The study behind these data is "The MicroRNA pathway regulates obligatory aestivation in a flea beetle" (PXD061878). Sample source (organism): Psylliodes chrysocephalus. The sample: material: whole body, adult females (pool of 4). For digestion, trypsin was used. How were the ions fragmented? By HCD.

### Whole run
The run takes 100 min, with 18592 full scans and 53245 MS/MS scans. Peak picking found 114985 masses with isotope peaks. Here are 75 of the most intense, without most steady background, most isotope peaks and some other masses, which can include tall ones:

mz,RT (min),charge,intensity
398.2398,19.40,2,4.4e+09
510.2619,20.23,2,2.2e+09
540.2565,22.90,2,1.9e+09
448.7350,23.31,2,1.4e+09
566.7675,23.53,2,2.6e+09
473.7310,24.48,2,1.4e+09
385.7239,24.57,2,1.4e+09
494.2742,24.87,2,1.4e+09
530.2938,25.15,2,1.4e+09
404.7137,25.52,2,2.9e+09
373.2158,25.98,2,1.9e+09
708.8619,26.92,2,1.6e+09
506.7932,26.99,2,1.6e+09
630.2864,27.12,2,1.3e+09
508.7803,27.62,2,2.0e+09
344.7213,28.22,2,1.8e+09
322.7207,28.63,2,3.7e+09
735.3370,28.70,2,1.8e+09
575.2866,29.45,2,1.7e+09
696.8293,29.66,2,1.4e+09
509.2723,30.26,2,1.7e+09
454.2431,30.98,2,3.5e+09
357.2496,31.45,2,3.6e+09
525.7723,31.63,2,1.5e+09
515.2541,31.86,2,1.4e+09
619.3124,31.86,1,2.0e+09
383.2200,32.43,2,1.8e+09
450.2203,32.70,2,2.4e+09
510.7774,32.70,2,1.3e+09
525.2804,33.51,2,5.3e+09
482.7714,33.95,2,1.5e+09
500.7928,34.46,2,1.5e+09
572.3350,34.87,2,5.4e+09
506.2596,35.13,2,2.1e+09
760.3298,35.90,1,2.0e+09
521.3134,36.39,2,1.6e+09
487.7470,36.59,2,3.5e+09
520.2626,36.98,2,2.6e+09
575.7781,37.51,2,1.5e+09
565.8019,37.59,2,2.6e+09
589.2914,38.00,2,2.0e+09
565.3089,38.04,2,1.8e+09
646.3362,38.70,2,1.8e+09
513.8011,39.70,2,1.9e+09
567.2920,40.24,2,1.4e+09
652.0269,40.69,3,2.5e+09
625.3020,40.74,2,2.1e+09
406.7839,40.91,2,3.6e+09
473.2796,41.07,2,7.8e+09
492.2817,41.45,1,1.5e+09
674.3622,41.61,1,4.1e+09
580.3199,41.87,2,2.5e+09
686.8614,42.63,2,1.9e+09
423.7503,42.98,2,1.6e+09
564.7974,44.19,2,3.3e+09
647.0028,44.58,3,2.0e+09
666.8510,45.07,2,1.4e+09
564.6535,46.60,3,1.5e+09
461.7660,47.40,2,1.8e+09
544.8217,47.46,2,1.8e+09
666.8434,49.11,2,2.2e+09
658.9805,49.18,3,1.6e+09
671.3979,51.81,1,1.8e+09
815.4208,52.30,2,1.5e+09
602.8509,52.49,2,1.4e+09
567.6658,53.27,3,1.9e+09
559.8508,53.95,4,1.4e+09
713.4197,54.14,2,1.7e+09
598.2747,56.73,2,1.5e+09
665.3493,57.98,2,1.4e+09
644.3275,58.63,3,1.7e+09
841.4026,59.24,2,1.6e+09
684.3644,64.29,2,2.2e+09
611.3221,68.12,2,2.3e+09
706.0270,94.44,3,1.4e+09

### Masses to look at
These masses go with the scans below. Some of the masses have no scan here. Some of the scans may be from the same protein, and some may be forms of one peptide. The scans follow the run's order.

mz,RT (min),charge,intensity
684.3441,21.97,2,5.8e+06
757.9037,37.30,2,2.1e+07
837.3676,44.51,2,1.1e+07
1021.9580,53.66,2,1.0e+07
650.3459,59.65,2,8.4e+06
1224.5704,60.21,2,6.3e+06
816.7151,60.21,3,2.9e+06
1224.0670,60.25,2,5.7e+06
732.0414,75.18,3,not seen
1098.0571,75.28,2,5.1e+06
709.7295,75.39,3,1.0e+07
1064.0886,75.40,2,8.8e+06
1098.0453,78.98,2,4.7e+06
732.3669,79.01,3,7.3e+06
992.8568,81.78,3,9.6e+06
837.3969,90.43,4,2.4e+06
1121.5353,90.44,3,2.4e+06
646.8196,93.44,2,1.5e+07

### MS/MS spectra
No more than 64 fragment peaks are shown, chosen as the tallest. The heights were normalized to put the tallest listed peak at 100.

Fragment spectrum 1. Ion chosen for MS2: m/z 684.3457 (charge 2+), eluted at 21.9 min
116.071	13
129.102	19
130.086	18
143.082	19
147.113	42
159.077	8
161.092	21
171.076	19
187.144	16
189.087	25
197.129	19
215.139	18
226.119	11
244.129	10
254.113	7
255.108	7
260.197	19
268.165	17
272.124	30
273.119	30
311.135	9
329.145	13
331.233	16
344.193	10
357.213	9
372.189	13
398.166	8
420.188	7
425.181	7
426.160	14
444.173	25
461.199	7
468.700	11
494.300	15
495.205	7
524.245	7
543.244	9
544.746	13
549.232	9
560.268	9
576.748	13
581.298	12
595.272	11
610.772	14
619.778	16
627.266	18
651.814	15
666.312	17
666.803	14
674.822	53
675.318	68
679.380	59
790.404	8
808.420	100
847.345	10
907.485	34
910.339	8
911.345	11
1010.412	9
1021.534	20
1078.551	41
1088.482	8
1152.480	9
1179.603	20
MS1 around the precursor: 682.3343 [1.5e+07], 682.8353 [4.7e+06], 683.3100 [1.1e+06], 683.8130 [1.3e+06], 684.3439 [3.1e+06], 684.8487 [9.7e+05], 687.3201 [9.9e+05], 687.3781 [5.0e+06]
Peak labels: y1 (147.113) | y2 (260.197) | y3 (331.233) | y4 (494.300) | y6 (679.380) | y7 (808.420) | y8 (907.485) | y9 (1021.534) | y10 (1078.551) | y11 (1179.603) | b2 (189.087) | b5 (461.199) | b6 (560.268) | y1-H2O (129.102) | y1-NH3 (130.086) | y7-H2O (790.404) | y11-H2O++ (581.298) | b2-H2O (171.076) | b3-H2O (272.124) | b4-H2O (329.145) | b5-NH3 (444.173) | b6-NH3 (543.244) | a2 (161.092) | TG internal (159.077) | TGN-H2O internal (255.108) | TGN internal (273.119) | TGNV internal (372.189) | GQYA internal (420.188)
Best match: STTGNVEGQYAIK (confident, 99%)
From: Cysteine proteinase (PSYICH_LOCUS10992, A0A9P0D6J4)

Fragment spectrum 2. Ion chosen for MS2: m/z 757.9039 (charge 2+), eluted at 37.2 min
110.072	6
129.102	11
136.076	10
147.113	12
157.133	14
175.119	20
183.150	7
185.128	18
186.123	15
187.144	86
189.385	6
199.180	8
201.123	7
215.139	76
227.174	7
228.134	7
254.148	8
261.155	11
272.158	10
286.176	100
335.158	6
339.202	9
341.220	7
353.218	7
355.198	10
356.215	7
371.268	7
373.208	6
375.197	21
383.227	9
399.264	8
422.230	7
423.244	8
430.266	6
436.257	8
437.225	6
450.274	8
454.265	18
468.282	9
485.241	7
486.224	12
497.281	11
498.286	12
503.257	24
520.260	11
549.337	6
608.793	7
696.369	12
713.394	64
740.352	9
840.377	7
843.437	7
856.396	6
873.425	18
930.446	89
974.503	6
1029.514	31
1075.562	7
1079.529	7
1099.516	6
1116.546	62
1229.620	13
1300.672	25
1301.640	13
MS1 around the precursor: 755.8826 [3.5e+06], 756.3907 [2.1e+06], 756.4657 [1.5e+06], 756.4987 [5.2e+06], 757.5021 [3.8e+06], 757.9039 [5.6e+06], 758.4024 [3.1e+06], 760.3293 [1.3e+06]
Peak labels: y1 (147.113) | y2 (261.155) | y3 (375.197) | y4 (503.257) | y6 (713.394) | y7 (873.425) | y8 (930.446) | y9 (1029.514) | y10 (1116.546) | y11 (1229.620) | y12 (1300.672) | b2 (215.139) | b3 (286.176) | b4 (399.264) | y1-H2O (129.102) | y6-NH3 (696.369) | y7-NH3 (856.396) | y10-NH3 (1099.516) | b5-H2O (468.282) | a2 (187.144) | a4 (371.268) | IA-CO internal (157.133) | IA internal (185.128) | LS internal (201.123) | ALS-H2O internal (254.148) | ALS internal (272.158) | PIQ internal (339.202)
Best match: TIALSVGC(+57.02)PIQNNK (confident, 99%)
From: Carboxylic ester hydrolase (PSYICH_LOCUS2120, A0A9P0CIA8)

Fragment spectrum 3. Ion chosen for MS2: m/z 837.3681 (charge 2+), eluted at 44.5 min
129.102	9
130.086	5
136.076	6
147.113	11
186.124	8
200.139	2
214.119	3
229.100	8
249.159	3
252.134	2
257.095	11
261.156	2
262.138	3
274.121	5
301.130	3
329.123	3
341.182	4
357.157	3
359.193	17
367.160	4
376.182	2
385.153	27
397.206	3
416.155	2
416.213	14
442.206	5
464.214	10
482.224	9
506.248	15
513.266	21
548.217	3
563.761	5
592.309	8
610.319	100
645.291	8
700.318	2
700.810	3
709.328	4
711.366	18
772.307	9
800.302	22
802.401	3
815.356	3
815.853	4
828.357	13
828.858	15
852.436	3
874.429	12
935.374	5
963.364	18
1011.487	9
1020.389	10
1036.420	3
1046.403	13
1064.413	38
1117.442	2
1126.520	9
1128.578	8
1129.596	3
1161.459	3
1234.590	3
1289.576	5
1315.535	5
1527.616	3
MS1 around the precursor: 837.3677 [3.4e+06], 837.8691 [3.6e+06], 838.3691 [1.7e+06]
Peak labels: y1 (147.113) | y2 (262.138) | y3 (359.193) | y4 (416.213) | y5 (513.266) | y6 (610.319) | y7 (711.366) | y8 (874.429) | y9 (1011.487) | y9++ (506.248) | y10 (1126.520) | y10++ (563.761) | y11 (1289.576) | y11++ (645.291) | y12++ (709.328) | b2 (257.095) | b3 (385.153) | b4 (548.217) | b6 (800.302) | b7 (963.364) | b8 (1064.413) | b9 (1161.459) | b11 (1315.535) | b13 (1527.616) | y1-H2O (129.102) | y1-NH3 (130.086) | y3-H2O (341.182) | y6-H2O (592.309) | y12-H2O++ (700.318) | y12-NH3++ (700.810) | b8-H2O (1046.403) | a2 (229.100) | a3 (357.157) | a6 (772.307) | a7 (935.374) | a8 (1036.420) | p-H2O++ (828.357) | p-NH3++ (828.858) | PPG internal (252.134) | HY internal (301.130) | PGPD internal (367.160) | YDH internal (416.155) | PPGPD internal (464.214) | imm(Y) (136.076)
Best match: C(+39.99)LQYDHYTPPGPDK (likely, 75%)
From: Carboxylic ester hydrolase (PSYICH_LOCUS2120, A0A9P0CIA8), if the peptide is right

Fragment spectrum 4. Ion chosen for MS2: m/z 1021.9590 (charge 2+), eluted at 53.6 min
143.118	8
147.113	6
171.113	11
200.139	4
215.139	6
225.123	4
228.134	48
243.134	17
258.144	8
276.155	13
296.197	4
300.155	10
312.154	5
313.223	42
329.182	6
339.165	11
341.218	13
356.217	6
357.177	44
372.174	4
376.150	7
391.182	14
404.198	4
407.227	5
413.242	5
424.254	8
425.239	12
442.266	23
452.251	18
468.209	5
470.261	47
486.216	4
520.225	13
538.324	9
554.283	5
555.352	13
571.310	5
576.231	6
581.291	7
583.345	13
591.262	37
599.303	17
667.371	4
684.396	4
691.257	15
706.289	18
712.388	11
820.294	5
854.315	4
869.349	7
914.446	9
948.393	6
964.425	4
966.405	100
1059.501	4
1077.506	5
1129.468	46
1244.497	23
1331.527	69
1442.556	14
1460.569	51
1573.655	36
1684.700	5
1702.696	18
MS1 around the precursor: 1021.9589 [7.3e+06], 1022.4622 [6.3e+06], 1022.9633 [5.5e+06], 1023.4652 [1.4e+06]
Peak labels: y1 (147.113) | y2 (276.155) | y3 (391.182) | y4 (520.225) | y5 (591.262) | y6 (706.289) | y7 (869.349) | y8 (966.405) | y9 (1129.468) | y10 (1244.497) | y11 (1331.527) | y12 (1460.569) | y13 (1573.655) | y14 (1702.696) | b2 (171.113) | b3 (228.134) | b4 (341.218) | b5 (470.261) | b6 (583.345) | b7 (712.388) | b9 (914.446) | b10 (1077.506) | y2-H2O (258.144) | y8-H2O (948.393) | y12-H2O (1442.556) | y14-H2O (1684.700) | b5-H2O (452.251) | b10-H2O (1059.501) | a2 (143.118) | a3 (200.139) | a4 (313.223) | a5 (442.266) | a6 (555.352) | a7 (684.396) | LE-CO internal (215.139) | LE-H2O internal (225.123) | LE internal (243.134) | GLE internal (300.155) | LEL internal (356.217) | GGLE internal (357.177) | ELE internal (372.174) | DYP internal (376.150) | GLEL internal (413.242) | PYDAE internal (576.231) | PYDAED internal (691.257)
Best match: IGGLELESDYPYDAEDEK (confident, 99%)
From: Cysteine proteinase (PSYICH_LOCUS10992, A0A9P0D6J4)

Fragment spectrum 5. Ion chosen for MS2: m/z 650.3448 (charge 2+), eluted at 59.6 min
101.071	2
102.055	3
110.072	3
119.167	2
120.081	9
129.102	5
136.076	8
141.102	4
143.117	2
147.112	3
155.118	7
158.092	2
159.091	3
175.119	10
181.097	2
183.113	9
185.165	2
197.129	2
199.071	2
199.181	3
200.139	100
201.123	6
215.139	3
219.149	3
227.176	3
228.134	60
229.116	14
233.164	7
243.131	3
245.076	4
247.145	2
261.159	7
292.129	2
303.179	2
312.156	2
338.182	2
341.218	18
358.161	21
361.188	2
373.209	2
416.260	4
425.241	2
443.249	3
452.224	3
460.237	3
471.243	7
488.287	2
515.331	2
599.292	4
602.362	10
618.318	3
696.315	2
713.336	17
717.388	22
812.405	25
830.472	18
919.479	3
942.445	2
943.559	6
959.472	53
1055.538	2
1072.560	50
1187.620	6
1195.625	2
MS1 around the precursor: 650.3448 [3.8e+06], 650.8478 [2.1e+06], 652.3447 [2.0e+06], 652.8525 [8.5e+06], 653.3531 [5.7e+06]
Peak labels: y1 (175.119) | y2 (338.182) | y3 (452.224) | y4 (599.292) | y5 (713.336) | y6 (812.405) | y7 (959.472) | y8 (1072.560) | b2 (228.134) | b3 (341.218) | b4 (488.287) | y1-NH3 (158.092) | y5-NH3 (696.315) | y7-NH3 (942.445) | y8-NH3 (1055.538) | a2 (200.139) | II-CO internal (199.181) | FV-CO internal (219.149) | II internal (227.176) | IF-CO internal (233.164) | FV internal (247.145) | IF internal (261.159) | FVN internal (361.188) | imm(F) (120.081) | imm(Y) (136.076)
Best match: NIIFVNFNYR (confident, 99%)
From: Carboxylic ester hydrolase (PSYICH_LOCUS2120, A0A9P0CIA8)

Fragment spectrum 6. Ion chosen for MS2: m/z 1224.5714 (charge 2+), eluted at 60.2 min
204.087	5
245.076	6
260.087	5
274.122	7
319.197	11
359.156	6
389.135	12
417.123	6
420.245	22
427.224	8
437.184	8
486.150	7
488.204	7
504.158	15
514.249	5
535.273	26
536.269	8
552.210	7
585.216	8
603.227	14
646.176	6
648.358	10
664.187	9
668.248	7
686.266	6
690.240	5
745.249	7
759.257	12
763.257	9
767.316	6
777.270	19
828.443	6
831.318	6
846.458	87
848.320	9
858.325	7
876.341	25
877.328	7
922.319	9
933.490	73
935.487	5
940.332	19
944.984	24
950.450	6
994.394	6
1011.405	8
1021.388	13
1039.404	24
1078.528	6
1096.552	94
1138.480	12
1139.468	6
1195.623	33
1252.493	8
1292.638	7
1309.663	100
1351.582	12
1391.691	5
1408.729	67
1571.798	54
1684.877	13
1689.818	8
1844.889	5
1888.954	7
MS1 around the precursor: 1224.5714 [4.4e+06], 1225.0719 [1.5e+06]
Peak labels: y3 (319.197) | y4 (420.245) | y5 (535.273) | y6 (648.358) | y8 (846.458) | y9 (933.490) | y10 (1096.552) | y11 (1195.623) | y12 (1309.663) | y13 (1408.729) | y14 (1571.798) | y15 (1684.877) | b4 (359.156) | b5 (488.204) | b6 (603.227) | b7 (763.257) | b8 (876.341) | b9 (1039.404) | b10 (1138.480) | b12 (1351.582) | y8-H2O (828.443) | y12-NH3 (1292.638) | b6-H2O (585.216) | b7-H2O (745.249) | b8-H2O (858.325) | b9-H2O (1021.388) | a9 (1011.405) | DE internal (245.076) | SGD internal (260.087) | C(+57.02)L internal (274.122) | GDED internal (417.123) | C(+57.02)LY internal (437.184) | DC(+57.02)LY internal (552.210)
Best match: VSGDEDC(+57.02)LYVNVYSPTLDTTAK picked at isotope +1 (confident, 99%)
From: Carboxylic ester hydrolase (PSYICH_LOCUS2120, A0A9P0CIA8)

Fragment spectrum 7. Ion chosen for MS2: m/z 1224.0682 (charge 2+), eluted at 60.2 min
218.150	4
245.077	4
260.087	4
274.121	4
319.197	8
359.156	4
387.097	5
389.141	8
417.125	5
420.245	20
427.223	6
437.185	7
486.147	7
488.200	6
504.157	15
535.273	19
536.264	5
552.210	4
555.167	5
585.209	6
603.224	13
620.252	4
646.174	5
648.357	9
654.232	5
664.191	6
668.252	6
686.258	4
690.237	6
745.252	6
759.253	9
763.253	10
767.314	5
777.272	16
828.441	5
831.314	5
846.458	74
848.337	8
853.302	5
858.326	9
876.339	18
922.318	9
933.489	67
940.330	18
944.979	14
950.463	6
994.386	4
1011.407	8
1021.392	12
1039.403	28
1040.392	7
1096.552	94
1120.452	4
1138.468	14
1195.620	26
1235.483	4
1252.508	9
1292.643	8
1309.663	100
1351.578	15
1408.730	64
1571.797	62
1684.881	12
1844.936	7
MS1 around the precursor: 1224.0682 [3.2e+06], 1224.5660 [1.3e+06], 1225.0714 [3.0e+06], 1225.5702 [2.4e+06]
Peak labels: y2 (218.150) | y3 (319.197) | y4 (420.245) | y5 (535.273) | y6 (648.357) | y8 (846.458) | y9 (933.489) | y10 (1096.552) | y11 (1195.620) | y12 (1309.663) | y13 (1408.730) | y14 (1571.797) | y15 (1684.881) | b4 (359.156) | b5 (488.200) | b6 (603.224) | b7 (763.253) | b8 (876.339) | b9 (1039.403) | b10 (1138.468) | b11 (1252.508) | b12 (1351.578) | y8-H2O (828.441) | y12-NH3 (1292.643) | b6-H2O (585.209) | b7-H2O (745.252) | b8-H2O (858.326) | b9-H2O (1021.392) | b10-H2O (1120.452) | b11-NH3 (1235.483) | a9 (1011.407) | DE internal (245.077) | SGD internal (260.087) | C(+57.02)L internal (274.121) | GDED internal (417.125) | C(+57.02)LY internal (437.185) | DC(+57.02)LY internal (552.210)
Best match: VSGDEDC(+57.02)LYVNVYSPTLDTTAK (confident, 99%)
From: Carboxylic ester hydrolase (PSYICH_LOCUS2120, A0A9P0CIA8)

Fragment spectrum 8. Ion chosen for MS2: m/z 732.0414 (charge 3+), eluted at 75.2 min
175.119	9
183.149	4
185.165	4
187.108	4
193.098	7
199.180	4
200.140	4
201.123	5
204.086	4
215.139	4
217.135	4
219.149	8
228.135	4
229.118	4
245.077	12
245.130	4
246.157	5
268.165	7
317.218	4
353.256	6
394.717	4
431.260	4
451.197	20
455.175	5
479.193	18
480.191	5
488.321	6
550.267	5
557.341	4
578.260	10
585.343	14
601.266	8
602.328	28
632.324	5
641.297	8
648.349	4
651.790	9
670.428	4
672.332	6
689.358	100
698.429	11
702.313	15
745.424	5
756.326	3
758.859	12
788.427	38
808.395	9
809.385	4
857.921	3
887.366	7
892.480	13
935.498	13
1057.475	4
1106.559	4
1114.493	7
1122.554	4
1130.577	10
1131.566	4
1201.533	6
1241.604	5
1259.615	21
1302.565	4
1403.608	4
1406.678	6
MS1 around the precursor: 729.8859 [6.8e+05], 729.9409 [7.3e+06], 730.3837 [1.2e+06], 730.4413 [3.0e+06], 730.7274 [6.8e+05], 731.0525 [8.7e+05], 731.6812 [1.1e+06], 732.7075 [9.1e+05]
Peak labels: y3 (317.218) | y4 (431.260) | y6 (602.328) | y7 (689.358) | y8 (788.427) | y8++ (394.717) | y9 (935.498) | b3 (268.165) | b6 (585.343) | b7 (698.429) | b11 (1130.577) | b12 (1259.615) | b13 (1406.678) | y7-NH3 (672.332) | b12-H2O (1241.604) | a6 (557.341) | a7 (670.428) | VS internal (187.108) | LS internal (201.123) | ED internal (245.077)
Best match: LGPLGFLSTEDEFVSGNNGIK (confident, 99%)
From: Carboxylic ester hydrolase (PSYICH_LOCUS2120, A0A9P0CIA8)

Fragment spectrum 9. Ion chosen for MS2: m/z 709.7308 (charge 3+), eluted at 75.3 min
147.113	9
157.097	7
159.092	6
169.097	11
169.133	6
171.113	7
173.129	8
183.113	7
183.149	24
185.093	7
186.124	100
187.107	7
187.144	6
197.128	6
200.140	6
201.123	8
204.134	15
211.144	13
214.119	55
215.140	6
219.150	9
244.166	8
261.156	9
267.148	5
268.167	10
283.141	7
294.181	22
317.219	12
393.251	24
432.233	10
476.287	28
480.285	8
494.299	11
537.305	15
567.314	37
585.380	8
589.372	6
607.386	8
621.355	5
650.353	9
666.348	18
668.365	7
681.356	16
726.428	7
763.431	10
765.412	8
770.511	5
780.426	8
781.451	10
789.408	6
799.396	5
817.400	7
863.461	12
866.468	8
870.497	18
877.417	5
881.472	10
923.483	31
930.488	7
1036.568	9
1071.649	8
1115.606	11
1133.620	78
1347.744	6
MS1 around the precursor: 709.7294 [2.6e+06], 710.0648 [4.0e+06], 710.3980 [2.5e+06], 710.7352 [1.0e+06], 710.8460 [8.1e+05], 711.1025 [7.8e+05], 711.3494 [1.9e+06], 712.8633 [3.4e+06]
Peak labels: y1 (147.113) | y2 (204.134) | y3 (317.219) | y4 (480.285) | y5 (537.305) | y6 (666.348) | y7 (765.412) | y8 (866.468) | y9 (923.483) | y10 (1036.568) | y11 (1133.620) | y11++ (567.314) | y13 (1347.744) | y17++ (870.497) | b2 (214.119) | b7 (681.356) | b8 (780.426) | b9 (881.472) | y2-NH3 (187.107) | y11-H2O (1115.606) | b3-H2O (283.141) | b9-H2O (863.461) | a2 (186.124) | SP-CO internal (157.097) | PV-CO internal (169.133) | LG internal (171.113) | VT-CO internal (173.129) | VT-H2O internal (183.113) | LP-CO internal (183.149) | SP internal (185.093) | TL-CO internal (187.144) | PV internal (197.128) | VT internal (201.123) | LP internal (211.144) | TL internal (215.140) | PLG internal (268.167) | PPV internal (294.181) | PPVV internal (393.251) | PPVVT internal (494.299) | PPVVTL internal (607.386)
Best match: NVSSPPVVTLPLGTVEGYIGK (confident, 99%)
From: Carboxylic ester hydrolase (PSYICH_LOCUS2120, A0A9P0CIA8)

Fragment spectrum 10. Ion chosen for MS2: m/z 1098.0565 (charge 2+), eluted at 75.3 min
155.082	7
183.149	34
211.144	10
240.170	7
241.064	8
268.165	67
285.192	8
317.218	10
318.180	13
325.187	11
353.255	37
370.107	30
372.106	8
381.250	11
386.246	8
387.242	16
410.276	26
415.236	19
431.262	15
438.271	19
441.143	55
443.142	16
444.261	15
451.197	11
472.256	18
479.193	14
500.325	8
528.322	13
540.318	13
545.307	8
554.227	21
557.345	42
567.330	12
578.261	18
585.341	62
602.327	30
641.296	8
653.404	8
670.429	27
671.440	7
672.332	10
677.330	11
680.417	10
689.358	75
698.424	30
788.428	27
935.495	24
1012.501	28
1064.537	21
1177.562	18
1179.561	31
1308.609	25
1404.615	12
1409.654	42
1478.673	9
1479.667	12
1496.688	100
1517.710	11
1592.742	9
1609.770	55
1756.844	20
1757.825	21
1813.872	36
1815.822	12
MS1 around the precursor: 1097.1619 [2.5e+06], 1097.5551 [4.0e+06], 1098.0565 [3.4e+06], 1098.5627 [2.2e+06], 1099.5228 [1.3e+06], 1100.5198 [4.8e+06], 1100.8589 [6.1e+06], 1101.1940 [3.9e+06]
Peak labels: y3 (317.218) | y4 (431.262) | y5 (545.307) | y6 (602.327) | y7 (689.358) | y8 (788.428) | y9 (935.495) | y10 (1064.537) | y11 (1179.561) | y12 (1308.609) | y13 (1409.654) | y14 (1496.688) | y15 (1609.770) | y16 (1756.844) | y17 (1813.872) | y19++ (1012.501) | b3 (268.165) | b4 (381.250) | b5 (438.271) | b6 (585.341) | b7 (698.424) | y7-NH3 (672.332) | y14-H2O (1478.673) | y14-NH3 (1479.667) | y15-NH3 (1592.742) | b6-H2O (567.330) | b7-H2O (680.417) | a3 (240.170) | a4 (353.255) | a5 (410.276) | a6 (557.345) | a7 (670.429) | GP internal (155.082) | PL-CO internal (183.149) | PL internal (211.144) | LGF internal (318.180) | GPLG internal (325.187) | PLGF internal (415.236) | PLGFL internal (528.322)
Best match: LGPLGFLSTEDEFVSGNNGIK picked at isotope +1 (confident, 99%)
From: Carboxylic ester hydrolase (PSYICH_LOCUS2120, A0A9P0CIA8)

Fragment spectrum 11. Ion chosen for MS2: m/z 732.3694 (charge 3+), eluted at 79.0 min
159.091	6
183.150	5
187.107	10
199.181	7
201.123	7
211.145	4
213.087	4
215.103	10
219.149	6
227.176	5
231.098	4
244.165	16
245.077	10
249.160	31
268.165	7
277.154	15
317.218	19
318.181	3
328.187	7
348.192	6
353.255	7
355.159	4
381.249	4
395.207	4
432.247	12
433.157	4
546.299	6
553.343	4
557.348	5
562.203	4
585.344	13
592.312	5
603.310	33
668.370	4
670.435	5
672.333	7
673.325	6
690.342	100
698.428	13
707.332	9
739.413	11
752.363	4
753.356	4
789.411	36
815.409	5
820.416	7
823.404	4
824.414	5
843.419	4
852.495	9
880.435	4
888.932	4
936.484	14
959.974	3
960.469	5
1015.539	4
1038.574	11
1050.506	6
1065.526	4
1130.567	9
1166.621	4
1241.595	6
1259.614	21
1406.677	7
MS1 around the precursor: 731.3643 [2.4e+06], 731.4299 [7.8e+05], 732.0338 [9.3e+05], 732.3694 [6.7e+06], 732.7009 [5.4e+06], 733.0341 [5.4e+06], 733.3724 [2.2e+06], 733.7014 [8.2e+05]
Against scan 8, the neutral mass is about 0.98 Da heavier. Recurring here: scan 8's b3, b6, b7, b11, b12, b13 and y3. Moved by the same mass, divided by the ion's charge: scan 8's y4 to 432.247, y6 to 603.310, y7 to 690.342, y8 to 789.411, y8++ to 395.207.
Peak labels: y3 (317.218) | y4 (432.247) | y6 (603.310) | y7 (690.342) | y8 (789.411) | y8++ (395.207) | y9 (936.484) | y10 (1065.526) | b3 (268.165) | b4 (381.249) | b6 (585.344) | b7 (698.428) | b10 (1015.539) | b11 (1130.567) | b12 (1259.614) | b13 (1406.677) | y7-H2O (672.333) | y7-NH3 (673.325) | b12-H2O (1241.595) | a4 (353.255) | a6 (557.348) | PL-CO internal (183.150) | VS internal (187.107) | LS internal (201.123) | PL internal (211.145) | TE-H2O internal (213.087) | TE internal (231.098) | ED internal (245.077) | LGF internal (318.181) | FLS internal (348.192) | STED internal (433.157)
Best match: LGPLGFLSTEDEFVSGNN(+0.98)GIK (confident, 98%)
From: Carboxylic ester hydrolase (PSYICH_LOCUS2120, A0A9P0CIA8)

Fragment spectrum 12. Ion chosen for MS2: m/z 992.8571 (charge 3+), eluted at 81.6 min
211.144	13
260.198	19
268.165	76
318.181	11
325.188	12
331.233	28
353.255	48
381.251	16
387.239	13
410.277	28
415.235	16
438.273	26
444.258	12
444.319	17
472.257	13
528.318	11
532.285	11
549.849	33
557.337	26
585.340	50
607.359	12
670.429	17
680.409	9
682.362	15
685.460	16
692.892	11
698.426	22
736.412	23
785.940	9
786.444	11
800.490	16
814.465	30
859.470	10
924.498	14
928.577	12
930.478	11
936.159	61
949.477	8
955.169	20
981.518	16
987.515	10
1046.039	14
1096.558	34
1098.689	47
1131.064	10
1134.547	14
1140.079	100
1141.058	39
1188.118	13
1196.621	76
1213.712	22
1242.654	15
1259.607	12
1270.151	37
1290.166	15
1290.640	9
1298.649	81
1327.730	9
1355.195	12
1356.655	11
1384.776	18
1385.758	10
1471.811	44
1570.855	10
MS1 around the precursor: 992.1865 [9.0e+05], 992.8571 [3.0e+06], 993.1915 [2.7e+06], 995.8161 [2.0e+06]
Compared with scan 11, this peptide measures about 781.46 Da heavier. The peaks in common include scan 11's b3, b4, b6, b7 and b12. Moved by the same mass: that scan's y3 to 1098.689 (y10 here), y4 to 1213.712 (y11 here), y6 to 1384.776 (y13 here), y7 to 1471.811 (y14 here), y8 to 1570.855 (y15 here).
Peak labels: y2 (260.198) | y3 (331.233) | y4 (444.319) | y6 (685.460) | y7 (800.490) | y8 (928.577) | y10 (1098.689) | y10++ (549.849) | y11 (1213.712) | y11++ (607.359) | y13 (1384.776) | y13++ (692.892) | y14 (1471.811) | y14++ (736.412) | y15 (1570.855) | y15++ (785.940) | y16++ (859.470) | y18++ (981.518) | y19++ (1046.039) | y20++ (1096.558) | y21++ (1140.079) | y22++ (1196.621) | y23++ (1270.151) | y24++ (1298.649) | y25++ (1355.195) | y26+++ (936.159) | y27+++ (955.169) | b3 (268.165) | b4 (381.251) | b5 (438.273) | b6 (585.340) | b7 (698.426) | b12 (1259.607) | y21-H2O++ (1131.064) | y22-NH3++ (1188.118) | y24-NH3++ (1290.166) | b7-H2O (680.409) | a4 (353.255) | a5 (410.277) | a7 (670.429) | PL internal (211.144) | LGF internal (318.181) | GPLG internal (325.188) | PLGF internal (415.235) | PLGFL internal (528.318) | y15++ isotope (786.444)
Best match: LGPLGFLSTEDEFVSGNN(+0.98)GIKDQILALK (confident, 98%)
From: Carboxylic ester hydrolase (PSYICH_LOCUS2120, A0A9P0CIA8)

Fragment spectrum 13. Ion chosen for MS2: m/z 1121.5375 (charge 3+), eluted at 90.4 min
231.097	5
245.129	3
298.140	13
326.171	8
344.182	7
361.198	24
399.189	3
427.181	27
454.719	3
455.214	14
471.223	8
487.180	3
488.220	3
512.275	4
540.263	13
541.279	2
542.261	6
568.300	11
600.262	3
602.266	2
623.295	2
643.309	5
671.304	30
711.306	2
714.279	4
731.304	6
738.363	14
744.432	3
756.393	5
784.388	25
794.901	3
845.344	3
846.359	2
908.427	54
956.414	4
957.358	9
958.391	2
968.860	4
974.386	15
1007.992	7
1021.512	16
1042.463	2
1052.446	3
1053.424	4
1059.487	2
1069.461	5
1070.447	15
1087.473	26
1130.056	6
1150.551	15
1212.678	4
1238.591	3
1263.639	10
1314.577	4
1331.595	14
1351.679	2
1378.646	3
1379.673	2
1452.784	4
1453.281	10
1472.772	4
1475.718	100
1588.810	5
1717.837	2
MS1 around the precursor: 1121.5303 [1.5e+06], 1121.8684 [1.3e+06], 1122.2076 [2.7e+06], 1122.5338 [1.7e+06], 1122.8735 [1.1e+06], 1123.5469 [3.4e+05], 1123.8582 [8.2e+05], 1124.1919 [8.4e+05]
Peak labels: y2 (361.198) | y4 (623.295) | y7 (908.427) | y7++ (454.719) | y8 (1021.512) | y9 (1150.551) | y10 (1263.639) | y12 (1475.718) | y12++ (738.363) | y13 (1588.810) | y13++ (794.901) | y14 (1717.837) | y17++ (1007.992) | b4 (488.220) | b5 (602.266) | b6 (731.304) | b7 (845.344) | b8 (974.386) | b9 (1087.473) | b6-NH3 (714.279) | b8-NH3 (957.358) | b9-H2O (1069.461) | b9-NH3 (1070.447) | FP internal (245.129) | PEA internal (298.140) | IPD internal (326.171) | PEAE internal (427.181) | EIPD internal (455.214) | DLQN internal (471.223) | NENE internal (487.180) | PEAEI internal (540.263) | PDIEL internal (568.300)
Best match: MDLQNENEIP(+15.99)FPEAEIPDIELPTSFDWR picked at isotope +1 (possible, 60%); or MDLQNENEIPFP(+15.99)EAEIPDIELPTSFDWR picked at isotope +1 (unlikely, 30%)
From: Cysteine proteinase (PSYICH_LOCUS10992, A0A9P0D6J4)

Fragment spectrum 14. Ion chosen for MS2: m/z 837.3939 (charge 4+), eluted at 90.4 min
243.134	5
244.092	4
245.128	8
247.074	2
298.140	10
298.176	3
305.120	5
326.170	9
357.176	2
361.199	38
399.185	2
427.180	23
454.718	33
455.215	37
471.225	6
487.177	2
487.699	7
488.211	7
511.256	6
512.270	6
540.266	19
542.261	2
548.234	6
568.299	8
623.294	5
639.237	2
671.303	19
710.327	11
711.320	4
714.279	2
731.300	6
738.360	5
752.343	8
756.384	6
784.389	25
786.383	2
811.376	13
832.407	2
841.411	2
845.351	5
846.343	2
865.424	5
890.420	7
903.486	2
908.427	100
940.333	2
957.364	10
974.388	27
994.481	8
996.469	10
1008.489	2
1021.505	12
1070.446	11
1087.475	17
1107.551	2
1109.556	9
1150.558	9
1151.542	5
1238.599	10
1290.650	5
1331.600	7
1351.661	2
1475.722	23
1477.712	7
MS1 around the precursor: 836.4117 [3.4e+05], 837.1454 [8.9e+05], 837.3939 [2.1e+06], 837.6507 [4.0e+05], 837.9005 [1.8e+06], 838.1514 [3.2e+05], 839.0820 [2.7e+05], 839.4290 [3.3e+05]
Peak labels: y2 (361.199) | y4 (623.294) | y5 (710.327) | y6 (811.376) | y7 (908.427) | y7++ (454.718) | y8 (1021.505) | y8++ (511.256) | y9 (1150.558) | y12 (1475.722) | y12++ (738.360) | b2 (247.074) | b4 (488.211) | b6 (731.300) | b7 (845.351) | b8 (974.388) | b9 (1087.475) | b11 (1331.600) | y7-H2O (890.420) | y13-NH3++ (786.383) | b6-NH3 (714.279) | b8-NH3 (957.364) | b9-NH3 (1070.446) | EI internal (243.134) | NE internal (244.092) | PF internal (245.128) | PEA internal (298.140) | IPD internal (326.170) | DLQ internal (357.176) | PEAE internal (427.180) | EIPD internal (455.215) | PFPE internal (471.225) | NENE internal (487.177) | PEAEI internal (540.266) | PFPEA internal (542.261) | PTSFD internal (548.234) | PDIEL internal (568.299) | PFPEAE internal (671.303)
Best match: MDLQNENEIPFPEAEIPDIELPTSFDWR picked at isotope +1 (confident, 99%)
From: Cysteine proteinase (PSYICH_LOCUS10992, A0A9P0D6J4)

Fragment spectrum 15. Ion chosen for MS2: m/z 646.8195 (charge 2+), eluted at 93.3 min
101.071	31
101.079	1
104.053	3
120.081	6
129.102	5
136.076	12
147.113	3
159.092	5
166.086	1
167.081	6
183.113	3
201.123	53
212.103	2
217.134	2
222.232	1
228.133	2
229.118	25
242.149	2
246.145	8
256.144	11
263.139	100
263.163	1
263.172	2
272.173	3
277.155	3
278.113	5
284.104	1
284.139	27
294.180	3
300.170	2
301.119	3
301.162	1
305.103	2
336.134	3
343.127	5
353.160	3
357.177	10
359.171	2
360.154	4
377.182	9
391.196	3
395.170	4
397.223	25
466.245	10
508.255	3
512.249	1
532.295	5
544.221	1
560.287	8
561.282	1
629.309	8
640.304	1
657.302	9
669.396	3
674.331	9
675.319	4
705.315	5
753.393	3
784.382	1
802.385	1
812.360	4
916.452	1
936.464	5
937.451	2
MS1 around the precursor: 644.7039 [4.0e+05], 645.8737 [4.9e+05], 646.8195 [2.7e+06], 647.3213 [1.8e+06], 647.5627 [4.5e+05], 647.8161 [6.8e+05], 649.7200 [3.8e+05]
Peak labels: y1 (166.086) | y2 (263.139) | y3 (377.182) | y7 (936.464) | b2 (229.118) | b3 (357.177) | b5 (640.304) | b6 (753.393) | b7 (916.452) | y3-H2O (359.171) | y3-NH3 (360.154) | a2 (201.123) | NP internal (212.103) | LQ internal (242.149) | PW-CO internal (256.144) | WL-CO internal (272.173) | LY internal (277.155) | YN internal (278.113) | PW internal (284.139) | WL internal (300.170) | LYN internal (391.196) | PWL internal (397.223) | PWLY internal (560.287) | PWLYN internal (674.331) | imm(Q) (101.071) | imm(F) (120.081) | imm(Y) (136.076) | imm(W) (159.092)
Best match: DLQPWLYNPF (confident, 99%)
From: Carboxylic ester hydrolase (PSYICH_LOCUS2120, A0A9P0CIA8)

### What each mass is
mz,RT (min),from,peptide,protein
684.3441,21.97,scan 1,STTGNVEGQYAIK,Cysteine proteinase (A0A9P0D6J4)
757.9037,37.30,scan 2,TIALSVGC(+57.02)PIQNNK,Carboxylic ester hydrolase (A0A9P0CIA8)
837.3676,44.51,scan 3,C(+39.99)LQYDHYTPPGPDK (uncertain),"Carboxylic ester hydrolase (A0A9P0CIA8), if the peptide is right"
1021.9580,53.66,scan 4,IGGLELESDYPYDAEDEK,Cysteine proteinase (A0A9P0D6J4)
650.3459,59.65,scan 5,NIIFVNFNYR,Carboxylic ester hydrolase (A0A9P0CIA8)
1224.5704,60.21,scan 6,VSGDEDC(+57.02)LYVNVYSPTLDTTAK picked at isotope +1,Carboxylic ester hydrolase (A0A9P0CIA8)
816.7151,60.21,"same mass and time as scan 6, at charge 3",VSGDEDC(+57.02)LYVNVYSPTLDTTAK picked at isotope +1,Carboxylic ester hydrolase (A0A9P0CIA8)
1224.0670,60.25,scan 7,VSGDEDC(+57.02)LYVNVYSPTLDTTAK,Carboxylic ester hydrolase (A0A9P0CIA8)
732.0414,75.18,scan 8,LGPLGFLSTEDEFVSGNNGIK,Carboxylic ester hydrolase (A0A9P0CIA8)
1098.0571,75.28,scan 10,LGPLGFLSTEDEFVSGNNGIK picked at isotope +1,Carboxylic ester hydrolase (A0A9P0CIA8)
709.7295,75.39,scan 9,NVSSPPVVTLPLGTVEGYIGK,Carboxylic ester hydrolase (A0A9P0CIA8)
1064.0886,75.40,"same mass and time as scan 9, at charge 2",NVSSPPVVTLPLGTVEGYIGK,Carboxylic ester hydrolase (A0A9P0CIA8)
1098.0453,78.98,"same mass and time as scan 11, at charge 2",LGPLGFLSTEDEFVSGNN(+0.98)GIK,Carboxylic ester hydrolase (A0A9P0CIA8)
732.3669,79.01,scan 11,LGPLGFLSTEDEFVSGNN(+0.98)GIK,Carboxylic ester hydrolase (A0A9P0CIA8)
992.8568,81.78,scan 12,LGPLGFLSTEDEFVSGNN(+0.98)GIKDQILALK,Carboxylic ester hydrolase (A0A9P0CIA8)
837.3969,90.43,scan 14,MDLQNENEIPFPEAEIPDIELPTSFDWR picked at isotope +1,Cysteine proteinase (A0A9P0D6J4)
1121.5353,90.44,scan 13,MDLQNENEIP(+15.99)FPEAEIPDIELPTSFDWR picked at isotope +1 (site uncertain),Cysteine proteinase (A0A9P0D6J4)
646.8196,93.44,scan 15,DLQPWLYNPF,Carboxylic ester hydrolase (A0A9P0CIA8)

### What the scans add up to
- Scans 1, 4, 13 and 14: 3 peptides of Cysteine proteinase (PSYICH_LOCUS10992, A0A9P0D6J4). These scans cover residues 700-727, 748-760 and 797-814 of its 939 residues.
- Scans 2, 5, 6, 7, 8, 9, 10, 11, 12 and 15: 7 peptides of Carboxylic ester hydrolase (PSYICH_LOCUS2120, A0A9P0CIA8). These scans cover residues 17-37, 97-118, 147-184, 251-264 and 284-293 of its 555 residues. Scan 3 may belong here too.